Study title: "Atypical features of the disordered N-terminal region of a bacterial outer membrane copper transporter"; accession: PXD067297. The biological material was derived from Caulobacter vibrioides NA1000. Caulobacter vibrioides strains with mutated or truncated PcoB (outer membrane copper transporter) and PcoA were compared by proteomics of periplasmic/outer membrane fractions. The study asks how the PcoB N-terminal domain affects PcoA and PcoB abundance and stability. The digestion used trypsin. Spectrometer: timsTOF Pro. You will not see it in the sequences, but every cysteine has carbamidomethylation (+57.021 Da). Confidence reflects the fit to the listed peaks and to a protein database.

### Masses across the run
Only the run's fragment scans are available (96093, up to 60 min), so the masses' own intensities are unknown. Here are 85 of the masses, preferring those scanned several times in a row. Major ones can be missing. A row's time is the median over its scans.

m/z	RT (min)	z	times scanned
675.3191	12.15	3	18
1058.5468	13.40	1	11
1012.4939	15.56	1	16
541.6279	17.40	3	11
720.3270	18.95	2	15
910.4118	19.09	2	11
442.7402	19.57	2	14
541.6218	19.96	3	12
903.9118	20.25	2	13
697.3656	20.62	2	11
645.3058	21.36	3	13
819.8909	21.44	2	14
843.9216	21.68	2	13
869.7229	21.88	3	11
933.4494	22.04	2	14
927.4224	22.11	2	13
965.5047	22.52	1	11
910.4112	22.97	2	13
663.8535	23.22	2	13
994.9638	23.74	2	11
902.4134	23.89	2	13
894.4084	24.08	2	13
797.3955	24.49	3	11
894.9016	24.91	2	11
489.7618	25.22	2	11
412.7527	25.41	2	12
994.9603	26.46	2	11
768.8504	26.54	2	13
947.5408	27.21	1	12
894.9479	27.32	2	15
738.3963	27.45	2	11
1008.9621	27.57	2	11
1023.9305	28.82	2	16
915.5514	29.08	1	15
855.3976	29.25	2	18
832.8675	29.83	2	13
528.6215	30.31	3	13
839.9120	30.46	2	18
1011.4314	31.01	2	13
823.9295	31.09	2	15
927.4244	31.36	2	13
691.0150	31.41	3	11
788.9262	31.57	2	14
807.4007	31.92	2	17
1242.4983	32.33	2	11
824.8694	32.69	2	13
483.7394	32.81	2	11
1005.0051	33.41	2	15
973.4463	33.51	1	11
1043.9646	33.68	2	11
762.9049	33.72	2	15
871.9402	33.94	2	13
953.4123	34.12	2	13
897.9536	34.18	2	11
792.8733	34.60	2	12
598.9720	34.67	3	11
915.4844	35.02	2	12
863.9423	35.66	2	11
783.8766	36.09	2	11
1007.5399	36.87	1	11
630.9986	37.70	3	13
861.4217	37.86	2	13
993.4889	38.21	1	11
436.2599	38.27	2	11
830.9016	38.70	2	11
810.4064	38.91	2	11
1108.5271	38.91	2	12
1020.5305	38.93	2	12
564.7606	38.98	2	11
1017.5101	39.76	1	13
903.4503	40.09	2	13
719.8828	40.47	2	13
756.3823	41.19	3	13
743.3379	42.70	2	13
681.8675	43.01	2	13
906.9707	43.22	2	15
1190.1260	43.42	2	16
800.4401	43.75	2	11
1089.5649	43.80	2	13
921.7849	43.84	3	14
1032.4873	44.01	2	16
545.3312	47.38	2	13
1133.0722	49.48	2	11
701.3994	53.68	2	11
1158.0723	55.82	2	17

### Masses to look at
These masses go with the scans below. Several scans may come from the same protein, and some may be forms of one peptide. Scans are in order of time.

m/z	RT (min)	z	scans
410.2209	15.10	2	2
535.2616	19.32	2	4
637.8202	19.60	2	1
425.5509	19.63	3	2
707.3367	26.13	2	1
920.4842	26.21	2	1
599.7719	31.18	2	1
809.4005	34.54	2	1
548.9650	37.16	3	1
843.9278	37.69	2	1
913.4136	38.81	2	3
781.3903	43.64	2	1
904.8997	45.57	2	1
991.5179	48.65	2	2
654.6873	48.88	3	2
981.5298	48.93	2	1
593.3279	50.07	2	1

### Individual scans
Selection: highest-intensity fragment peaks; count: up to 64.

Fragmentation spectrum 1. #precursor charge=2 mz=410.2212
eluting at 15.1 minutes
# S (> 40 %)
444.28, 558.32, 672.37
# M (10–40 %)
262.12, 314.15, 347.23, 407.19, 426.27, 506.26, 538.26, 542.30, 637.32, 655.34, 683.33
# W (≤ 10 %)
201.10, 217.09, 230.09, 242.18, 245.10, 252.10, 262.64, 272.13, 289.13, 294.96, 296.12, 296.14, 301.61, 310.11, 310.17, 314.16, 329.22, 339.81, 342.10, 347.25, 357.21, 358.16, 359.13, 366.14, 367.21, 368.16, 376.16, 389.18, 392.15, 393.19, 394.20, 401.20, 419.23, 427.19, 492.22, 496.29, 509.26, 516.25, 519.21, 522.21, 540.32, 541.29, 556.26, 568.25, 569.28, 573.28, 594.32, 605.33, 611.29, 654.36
Possible identities:
1) FNNPTVK, 0.95
Source protein: O-succinylhomoserine sulfhydrylase (metZ, A0A0H3C9I9)
What each peak is: b2 (262.12), y3-H2O (329.22), y3 (347.23), b3-NH3 (359.13), b3 (376.16), y4-H2O (426.27), y4 (444.28), y5-H2O (540.32), b5-H2O (556.26), y5 (558.32), y6-H2O (654.36), y6-NH3 (655.34), y6 (672.37)

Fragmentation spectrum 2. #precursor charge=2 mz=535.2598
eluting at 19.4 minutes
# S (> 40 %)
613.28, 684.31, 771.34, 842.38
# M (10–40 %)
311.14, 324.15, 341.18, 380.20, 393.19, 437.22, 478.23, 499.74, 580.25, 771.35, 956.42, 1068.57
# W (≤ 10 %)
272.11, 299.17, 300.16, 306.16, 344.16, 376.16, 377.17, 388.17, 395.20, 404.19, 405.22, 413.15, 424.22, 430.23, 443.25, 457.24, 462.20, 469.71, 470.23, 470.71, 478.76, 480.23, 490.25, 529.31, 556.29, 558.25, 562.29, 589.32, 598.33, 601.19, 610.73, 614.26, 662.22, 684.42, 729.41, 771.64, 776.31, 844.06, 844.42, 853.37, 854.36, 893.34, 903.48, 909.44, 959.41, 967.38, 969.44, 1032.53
Possible identities:
1) LNASAGYSMR, 0.99
Source protein: Acetyltransferase (CCNA_02292, A0A0H3CA20)
What each peak is: b3 (299.17), y2 (306.16), NASA internal (344.16), y3-NH3 (376.16), y7-H2O++ (377.17), y3 (393.19), b5 (457.24), y9-H2O++ (469.71), y5 (613.28), y6 (684.31), y7 (771.35), y8 (842.38), y9 (956.42)

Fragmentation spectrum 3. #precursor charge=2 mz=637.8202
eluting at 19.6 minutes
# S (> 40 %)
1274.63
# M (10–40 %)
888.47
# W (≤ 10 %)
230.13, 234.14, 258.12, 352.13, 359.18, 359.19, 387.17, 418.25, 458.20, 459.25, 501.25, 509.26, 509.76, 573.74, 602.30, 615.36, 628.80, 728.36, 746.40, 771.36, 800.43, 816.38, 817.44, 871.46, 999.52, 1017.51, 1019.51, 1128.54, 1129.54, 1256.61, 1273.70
Possible identities:
1) AWEAAMRPNTK, 0.99
Source protein: O-succinylhomoserine sulfhydrylase (metZ, A0A0H3C9I9)
What each peak is: a2 (230.13), b2 (258.12), AMR internal (359.19), b3 (387.17), b4 (458.20), y4 (459.25), y9++ (509.26), y10++ (602.30), y5 (615.36), p-H2O++ (628.80), y6 (746.40), b7 (816.38), y7 (817.44), y8-NH3 (871.46), y8 (888.47), y9-H2O (999.52), y9 (1017.51), b10 (1128.54), b10 isotope (1129.54), p (1274.63)

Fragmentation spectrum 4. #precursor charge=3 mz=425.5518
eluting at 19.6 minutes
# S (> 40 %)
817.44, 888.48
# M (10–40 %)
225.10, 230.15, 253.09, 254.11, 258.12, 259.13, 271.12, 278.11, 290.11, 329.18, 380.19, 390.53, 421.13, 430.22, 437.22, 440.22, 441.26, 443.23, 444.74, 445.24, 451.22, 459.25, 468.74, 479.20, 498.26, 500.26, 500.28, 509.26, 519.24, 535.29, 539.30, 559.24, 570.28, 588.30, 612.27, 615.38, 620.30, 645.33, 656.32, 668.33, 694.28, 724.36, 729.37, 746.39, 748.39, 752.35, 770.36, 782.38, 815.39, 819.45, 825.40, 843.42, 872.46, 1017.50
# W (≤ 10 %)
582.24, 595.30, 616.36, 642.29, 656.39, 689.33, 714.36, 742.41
Same neutral mass as scan 3, at another charge and at about the same time. The peaks in common include scan 3's b2, y4, y6, y7, y8, y9 and y9++.
Possible identities:
1) AWEAAMRPNTK, 0.90
Source protein: O-succinylhomoserine sulfhydrylase (metZ, A0A0H3C9I9)
What each peak is: y2-H2O (230.15), b2 (258.12), AAMR internal (430.22), y8++ (444.74), y4 (459.25), y9-H2O++ (500.26), y9++ (509.26), y6-NH3 (729.37), y6 (746.39), y7 (817.44), y8 (888.48), y9 (1017.50)

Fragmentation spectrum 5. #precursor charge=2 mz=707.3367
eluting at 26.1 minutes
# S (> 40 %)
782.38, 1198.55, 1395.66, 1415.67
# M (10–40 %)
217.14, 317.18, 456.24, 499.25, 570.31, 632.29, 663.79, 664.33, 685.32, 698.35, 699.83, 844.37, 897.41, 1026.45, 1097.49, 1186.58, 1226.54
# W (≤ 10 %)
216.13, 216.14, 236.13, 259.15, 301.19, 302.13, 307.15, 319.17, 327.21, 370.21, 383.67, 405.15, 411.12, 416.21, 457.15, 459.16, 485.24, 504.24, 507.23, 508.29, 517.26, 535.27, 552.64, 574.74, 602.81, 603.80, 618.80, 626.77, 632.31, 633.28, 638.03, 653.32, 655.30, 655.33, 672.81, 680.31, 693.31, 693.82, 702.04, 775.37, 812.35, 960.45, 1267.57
Possible identities:
1) SKTAEDPDFFTR, 0.99
Source protein: Carbonic anhydrase (CCNA_03684, A0A0H3CC78)
What each peak is: b2 (216.13), KTA internal (301.19), TAE internal (302.13), b3 (317.18), b4-H2O (370.21), b5-H2O (499.25), PDFF internal (507.23), b5 (517.26), y4 (570.31), b6 (632.29), y11-NH3++ (655.30), y5 (685.32), y6 (782.38), b8 (844.37), y7 (897.41), y8 (1026.45), y9 (1097.49), y10 (1198.55)

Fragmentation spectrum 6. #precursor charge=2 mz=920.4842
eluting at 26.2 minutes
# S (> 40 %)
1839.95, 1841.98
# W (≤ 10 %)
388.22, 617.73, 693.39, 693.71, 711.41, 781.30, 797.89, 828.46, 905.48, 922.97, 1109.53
Possible identities:
1) SVPEAERPSLGVTEGGVR, 0.60
Source protein: O-succinylhomoserine sulfhydrylase (metZ, A0A0H3C9I9), if the peptide is right
What each peak is: y4 (388.22), p (1839.95)

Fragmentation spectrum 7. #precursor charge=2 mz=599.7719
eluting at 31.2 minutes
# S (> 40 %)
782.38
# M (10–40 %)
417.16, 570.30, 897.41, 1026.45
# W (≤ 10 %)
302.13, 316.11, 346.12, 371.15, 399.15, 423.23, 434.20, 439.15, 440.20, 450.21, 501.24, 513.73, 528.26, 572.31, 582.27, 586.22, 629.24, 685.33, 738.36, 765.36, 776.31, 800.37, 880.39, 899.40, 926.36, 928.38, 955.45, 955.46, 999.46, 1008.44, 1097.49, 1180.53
Compared with scan 5, this peptide measures about 215.13 Da lighter. Recurring here: scan 5's y4, y5, y6, y7, y8 and y9. Shifted by that mass: that scan's b5 to 302.13 (b3 here), b6 to 417.16 (b4 here), b8 to 629.24 (b6 here).
Possible identities:
1) TAEDPDFFTR, 0.99
Source protein: Carbonic anhydrase (CCNA_03684, A0A0H3CC78)
What each peak is: b3 (302.13), AED internal (316.11), b4-H2O (399.15), b4 (417.16), y3 (423.23), y7-H2O++ (440.20), y8++ (513.73), y4 (570.30), b6 (629.24), y5 (685.33), y6-NH3 (765.36), b7 (776.31), y6 (782.38), y7-NH3 (880.39), y7 (897.41), y8-H2O (1008.44), y8 (1026.45), y9 (1097.49)

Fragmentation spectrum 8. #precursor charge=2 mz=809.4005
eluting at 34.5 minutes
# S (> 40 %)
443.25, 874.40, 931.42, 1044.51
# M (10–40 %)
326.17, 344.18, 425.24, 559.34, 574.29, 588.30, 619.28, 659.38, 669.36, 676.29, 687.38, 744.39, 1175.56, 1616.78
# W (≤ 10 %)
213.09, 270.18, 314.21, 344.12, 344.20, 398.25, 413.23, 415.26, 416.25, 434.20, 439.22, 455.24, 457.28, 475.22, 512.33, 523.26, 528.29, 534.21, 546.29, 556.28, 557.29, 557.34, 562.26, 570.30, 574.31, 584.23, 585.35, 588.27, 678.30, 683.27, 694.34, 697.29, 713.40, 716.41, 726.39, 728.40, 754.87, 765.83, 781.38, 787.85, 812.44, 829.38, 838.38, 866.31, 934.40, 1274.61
Possible identities:
1) ETLVMLGPTGGQGSDR, 0.99
Source protein: Acetyltransferase (CCNA_02292, A0A0H3CA20)
What each peak is: b2-H2O (213.09), TLV internal (314.21), b3-H2O (326.17), b3 (344.18), a4 (415.26), b4-H2O (425.24), y4 (434.20), b4 (443.25), LVML internal (457.28), a5 (546.29), b5-H2O (556.28), y5 (562.26), b5 (574.29), y12++ (588.27), y6 (619.28), a6 (659.38), b6-H2O (669.36), y7 (676.29), b6 (687.38), y14++ (694.34), b7-H2O (726.39), b7 (744.39), y9 (874.40), y10 (931.42), y11 (1044.51), y12 (1175.56), y13 (1274.61)

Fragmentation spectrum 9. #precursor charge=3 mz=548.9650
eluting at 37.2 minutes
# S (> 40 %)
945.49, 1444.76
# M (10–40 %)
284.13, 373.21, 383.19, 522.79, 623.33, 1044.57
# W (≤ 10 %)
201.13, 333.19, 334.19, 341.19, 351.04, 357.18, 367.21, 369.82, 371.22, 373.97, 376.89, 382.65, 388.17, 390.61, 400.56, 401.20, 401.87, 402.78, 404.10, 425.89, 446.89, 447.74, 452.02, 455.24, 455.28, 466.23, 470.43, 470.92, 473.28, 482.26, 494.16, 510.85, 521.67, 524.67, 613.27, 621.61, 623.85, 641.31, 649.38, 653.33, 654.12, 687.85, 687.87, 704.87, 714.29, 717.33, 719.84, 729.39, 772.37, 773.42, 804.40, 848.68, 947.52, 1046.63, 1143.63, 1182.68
Possible identities:
1) TVAETVVPDRPFWK, 0.99
Source protein: Carbonic anhydrase (CCNA_03684, A0A0H3CC78)
What each peak is: b2 (201.13), y2 (333.19), y5++ (367.21), a4 (373.21), b4-H2O (383.19), b4 (401.20), y12+++ (482.26), y8++ (522.79), y7 (945.49), y8 (1044.57), y9 (1143.63), y12 (1444.76)

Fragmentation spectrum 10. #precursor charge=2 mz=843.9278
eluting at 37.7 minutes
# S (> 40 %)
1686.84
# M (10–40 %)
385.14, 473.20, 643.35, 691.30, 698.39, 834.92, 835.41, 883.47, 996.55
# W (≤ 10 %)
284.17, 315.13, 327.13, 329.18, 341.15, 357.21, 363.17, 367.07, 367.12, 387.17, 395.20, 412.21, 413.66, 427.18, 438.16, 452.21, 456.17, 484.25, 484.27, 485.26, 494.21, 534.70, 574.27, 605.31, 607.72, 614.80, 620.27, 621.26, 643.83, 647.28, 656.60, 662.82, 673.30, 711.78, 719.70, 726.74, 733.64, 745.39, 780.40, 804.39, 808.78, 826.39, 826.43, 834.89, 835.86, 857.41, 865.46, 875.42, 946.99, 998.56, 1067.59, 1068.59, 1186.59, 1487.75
Possible identities:
1) QADSAFALANTIAEHK, 0.99
Source protein: O-succinylhomoserine sulfhydrylase (metZ, A0A0H3C9I9)
What each peak is: y2 (284.17), b3 (315.13), NTI internal (329.18), b4-NH3 (385.14), y3-H2O (395.20), b5-NH3 (456.17), b5 (473.20), y4 (484.25), b6 (620.27), y12++ (643.35), b7-H2O (673.30), b7 (691.30), y6 (698.39), b8 (804.39), p-H2O++ (834.92), p-NH3++ (835.41), b9-H2O (857.41), y8-H2O (865.46), b9 (875.42), y8 (883.47), y9 (996.55), y10 (1067.59), y10 isotope (1068.59), b12-NH3 (1186.59), y14 (1487.75), p (1686.84)

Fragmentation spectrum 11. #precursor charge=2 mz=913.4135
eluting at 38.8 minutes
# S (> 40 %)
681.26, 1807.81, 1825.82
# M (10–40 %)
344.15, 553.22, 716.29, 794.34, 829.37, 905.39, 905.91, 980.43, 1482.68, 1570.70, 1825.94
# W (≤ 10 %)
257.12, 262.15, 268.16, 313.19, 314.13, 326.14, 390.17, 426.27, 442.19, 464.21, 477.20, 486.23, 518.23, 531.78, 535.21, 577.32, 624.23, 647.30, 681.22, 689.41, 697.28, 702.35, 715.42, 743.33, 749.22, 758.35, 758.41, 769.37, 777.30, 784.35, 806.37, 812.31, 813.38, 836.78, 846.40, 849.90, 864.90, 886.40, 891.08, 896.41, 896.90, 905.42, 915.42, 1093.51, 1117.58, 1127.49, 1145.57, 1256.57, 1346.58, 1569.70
Possible identities:
1) QQSPEYLWIGCSDSR, 0.99
Source protein: Carbonic anhydrase (CCNA_03684, A0A0H3CC78)
What each peak is: b2 (257.12), y2 (262.15), b3-H2O (326.14), b3 (344.15), PEY internal (390.17), QSPE internal (442.19), y4 (464.21), SPEY internal (477.20), b5-NH3 (553.22), y5 (624.23), y6 (681.26), b6-NH3 (716.29), y7 (794.34), b7-NH3 (829.37), b7 (846.40), y8 (980.43), y9 (1093.51), b9 (1145.57), y10 (1256.57), y12 (1482.68), y13 (1569.70), y13 isotope (1570.70), p (1825.82)

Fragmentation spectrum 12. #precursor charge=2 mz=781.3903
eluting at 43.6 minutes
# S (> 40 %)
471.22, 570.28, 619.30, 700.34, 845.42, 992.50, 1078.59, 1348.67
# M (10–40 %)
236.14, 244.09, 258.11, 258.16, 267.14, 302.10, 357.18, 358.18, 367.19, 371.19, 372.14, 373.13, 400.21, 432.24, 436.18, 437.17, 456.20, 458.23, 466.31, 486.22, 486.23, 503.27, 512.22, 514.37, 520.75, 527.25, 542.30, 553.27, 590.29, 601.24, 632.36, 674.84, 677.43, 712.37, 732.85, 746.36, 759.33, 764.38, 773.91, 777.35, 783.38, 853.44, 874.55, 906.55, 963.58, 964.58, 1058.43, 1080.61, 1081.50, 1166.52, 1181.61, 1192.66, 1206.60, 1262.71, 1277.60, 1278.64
Possible identities:
1) NVAADVFVQDAWAR, 0.99
Source protein: Carbonic anhydrase (CCNA_03684, A0A0H3CC78)
What each peak is: AAD internal (258.11), b3-H2O (267.14), VAAD internal (357.18), y3 (432.24), b5 (471.22), y4 (503.27), b6-NH3 (553.27), b6 (570.28), y12++ (674.84), b7-NH3 (700.34), y6 (746.36), y7 (845.42), y8 (992.50), y10 (1206.60), y12 (1348.67)

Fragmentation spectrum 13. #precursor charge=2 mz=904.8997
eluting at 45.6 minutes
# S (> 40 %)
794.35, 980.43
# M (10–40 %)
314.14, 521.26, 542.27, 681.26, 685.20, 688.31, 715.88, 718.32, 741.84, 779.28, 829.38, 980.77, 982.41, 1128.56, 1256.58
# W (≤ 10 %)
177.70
Against scan 11, this peptide measures about 17.03 Da lighter. The peaks in common include that scan's y6, y7, y8 and y10. Moved by the same mass: scan 11's b7 to 829.38, b9 to 1128.56.
Possible identities:
1) [Gln->pyro-Glu]-QQSPEYLWIGCSDSR, 0.90
Source protein: Carbonic anhydrase (CCNA_03684, A0A0H3CC78)
What each peak is: SPE internal (314.14), y6 (681.26), y12++ (741.84), y7 (794.35), b7 (829.38), y8 (980.43), b9 (1128.56), y10 (1256.58)

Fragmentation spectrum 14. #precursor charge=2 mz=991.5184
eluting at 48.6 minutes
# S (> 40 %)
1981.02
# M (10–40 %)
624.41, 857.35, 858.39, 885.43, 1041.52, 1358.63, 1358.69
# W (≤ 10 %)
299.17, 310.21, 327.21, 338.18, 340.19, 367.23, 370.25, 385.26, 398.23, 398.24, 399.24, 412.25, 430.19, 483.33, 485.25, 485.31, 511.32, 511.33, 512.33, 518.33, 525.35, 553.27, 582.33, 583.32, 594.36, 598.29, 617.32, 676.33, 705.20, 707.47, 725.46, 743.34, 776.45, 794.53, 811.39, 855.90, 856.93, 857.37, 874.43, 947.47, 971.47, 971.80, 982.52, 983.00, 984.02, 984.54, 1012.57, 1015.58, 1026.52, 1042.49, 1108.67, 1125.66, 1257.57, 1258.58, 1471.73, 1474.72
Possible identities:
1) VLGGAILTSEAINEEFYR, 0.99
Source protein: O-succinylhomoserine sulfhydrylase (metZ, A0A0H3C9I9)
What each peak is: b4 (327.21), y2 (338.18), a5 (370.25), b5 (398.24), a6 (483.33), y3 (485.25), b6 (511.32), b7 (624.41), b8 (725.46), y5 (743.34), y15++ (856.93), y6 (857.37), y16++ (885.43), p-H2O++ (982.52), p-NH3++ (983.00), b11 (1012.57), y8 (1041.52), b12 (1125.66), y10 (1257.57), y10 isotope (1258.58), y11 (1358.63), y12 (1471.73)

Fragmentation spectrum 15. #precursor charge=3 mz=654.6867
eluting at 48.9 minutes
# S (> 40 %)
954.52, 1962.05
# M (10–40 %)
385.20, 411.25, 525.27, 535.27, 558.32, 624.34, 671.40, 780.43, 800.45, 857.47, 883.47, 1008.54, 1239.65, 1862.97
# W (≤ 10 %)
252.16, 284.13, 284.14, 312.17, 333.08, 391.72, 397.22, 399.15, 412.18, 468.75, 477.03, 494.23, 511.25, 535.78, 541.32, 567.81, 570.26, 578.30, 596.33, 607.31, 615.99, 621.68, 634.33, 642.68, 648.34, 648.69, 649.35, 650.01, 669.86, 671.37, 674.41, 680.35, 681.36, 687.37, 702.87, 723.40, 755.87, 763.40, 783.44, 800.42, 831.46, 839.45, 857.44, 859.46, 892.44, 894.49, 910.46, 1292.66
Possible identities:
1) VPANEIVGLDPGELFVHR, 0.99
Source protein: Carbonic anhydrase (CCNA_03684, A0A0H3CC78)
What each peak is: PGE internal (284.13), y2 (312.17), y6-H2O++ (391.72), DPGE internal (399.15), y3 (411.25), y8-H2O++ (468.75), b5-NH3 (494.23), b5 (511.25), PANEI internal (525.27), y9++ (535.27), y4 (558.32), b6-NH3 (607.31), b6 (624.34), p-H2O+++ (648.69), y12++ (669.86), y5 (671.40), b7 (723.40), b8-NH3 (763.40), b8 (780.43), y6 (800.45), y7-H2O (839.45), y7 (857.47), y16++ (883.47), y8 (954.52), b10 (1008.54), y11 (1239.65), y17 (1862.97), p (1962.05)

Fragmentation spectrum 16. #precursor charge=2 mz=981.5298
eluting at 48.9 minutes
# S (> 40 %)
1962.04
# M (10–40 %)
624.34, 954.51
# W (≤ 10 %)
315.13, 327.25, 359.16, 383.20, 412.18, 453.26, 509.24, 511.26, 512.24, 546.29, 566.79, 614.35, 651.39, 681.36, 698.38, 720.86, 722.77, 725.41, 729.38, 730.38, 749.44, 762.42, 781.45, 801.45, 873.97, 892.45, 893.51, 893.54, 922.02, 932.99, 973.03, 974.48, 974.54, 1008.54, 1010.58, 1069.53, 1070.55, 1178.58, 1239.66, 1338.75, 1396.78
The same neutral mass as scan 15, in a different charge state and at about the same time. The peaks in common include scan 15's b5, b6, b10, y8 and y11.
Possible identities:
1) VPANEIVGLDPGELFVHR, 0.90
Source protein: Carbonic anhydrase (CCNA_03684, A0A0H3CC78)
What each peak is: ANE internal (315.13), GLDP internal (383.20), PANE internal (412.18), b5 (511.26), b6 (624.34), b8-H2O (762.42), b9 (893.51), y8 (954.51), p-NH3++ (973.03), b10 (1008.54), y9 (1069.53), y11 (1239.66), p (1962.04)

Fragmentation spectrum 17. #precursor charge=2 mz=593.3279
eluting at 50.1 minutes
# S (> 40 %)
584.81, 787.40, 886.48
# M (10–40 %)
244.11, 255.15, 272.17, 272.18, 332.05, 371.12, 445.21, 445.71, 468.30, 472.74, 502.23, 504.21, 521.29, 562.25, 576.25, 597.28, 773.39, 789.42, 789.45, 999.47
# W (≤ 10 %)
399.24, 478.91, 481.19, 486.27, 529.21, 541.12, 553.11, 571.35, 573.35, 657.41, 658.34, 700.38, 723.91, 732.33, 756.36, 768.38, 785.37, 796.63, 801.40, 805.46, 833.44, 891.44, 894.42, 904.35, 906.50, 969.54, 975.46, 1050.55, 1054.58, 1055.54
Possible identities:
1) WIVSEWLPR, 0.99
Source protein: O-succinylhomoserine sulfhydrylase (metZ, A0A0H3C9I9)
What each peak is: y2-NH3 (255.15), y2 (272.17), a2 (272.18), b3 (399.24), b4 (486.27), VSEW internal (502.23), y4 (571.35), p-NH3++ (584.81), y5 (700.38), y6 (787.40), b6 (801.40), y7 (886.48)

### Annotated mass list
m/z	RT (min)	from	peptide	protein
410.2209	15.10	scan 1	FNNPTVK	metZ
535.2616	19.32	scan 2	LNASAGYSMR	Acetyltransferase (A0A0H3CA20)
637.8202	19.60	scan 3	AWEAAMRPNTK	metZ
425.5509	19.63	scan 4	AWEAAMRPNTK	metZ
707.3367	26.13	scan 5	SKTAEDPDFFTR	Carbonic anhydrase (A0A0H3CC78)
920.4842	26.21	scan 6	SVPEAERPSLGVTEGGVR (uncertain)	metZ, if the peptide is right
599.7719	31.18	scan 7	TAEDPDFFTR	Carbonic anhydrase (A0A0H3CC78)
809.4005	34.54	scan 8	ETLVMLGPTGGQGSDR	Acetyltransferase (A0A0H3CA20)
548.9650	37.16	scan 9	TVAETVVPDRPFWK	Carbonic anhydrase (A0A0H3CC78)
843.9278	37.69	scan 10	QADSAFALANTIAEHK	metZ
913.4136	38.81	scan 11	QQSPEYLWIGCSDSR	Carbonic anhydrase (A0A0H3CC78)
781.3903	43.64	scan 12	NVAADVFVQDAWAR	Carbonic anhydrase (A0A0H3CC78)
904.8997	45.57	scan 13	[Gln->pyro-Glu]-QQSPEYLWIGCSDSR	Carbonic anhydrase (A0A0H3CC78)
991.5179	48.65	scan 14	VLGGAILTSEAINEEFYR	metZ
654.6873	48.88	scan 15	VPANEIVGLDPGELFVHR	Carbonic anhydrase (A0A0H3CC78)
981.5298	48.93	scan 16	VPANEIVGLDPGELFVHR	Carbonic anhydrase (A0A0H3CC78)
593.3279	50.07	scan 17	WIVSEWLPR	metZ

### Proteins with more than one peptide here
- Scans 1, 3, 4, 10, 14 and 17: 5 peptides of O-succinylhomoserine sulfhydrylase (metZ, A0A0H3C9I9). These scans cover residues 61-67, 118-126, 141-151, 218-235 and 267-282 of its 394 residues. Scan 6 may belong here too.
- Scans 2 and 8: 2 peptides of Acetyltransferase (CCNA_02292, A0A0H3CA20). These scans cover residues 28-37 and 97-112 of its 242 residues.
- Scans 5, 7, 9, 11, 12, 13, 15 and 16: 6 peptides of Carbonic anhydrase (CCNA_03684, A0A0H3CC78). These scans cover residues 15-26, 30-62, 156-169 and 203-216 of its 222 residues.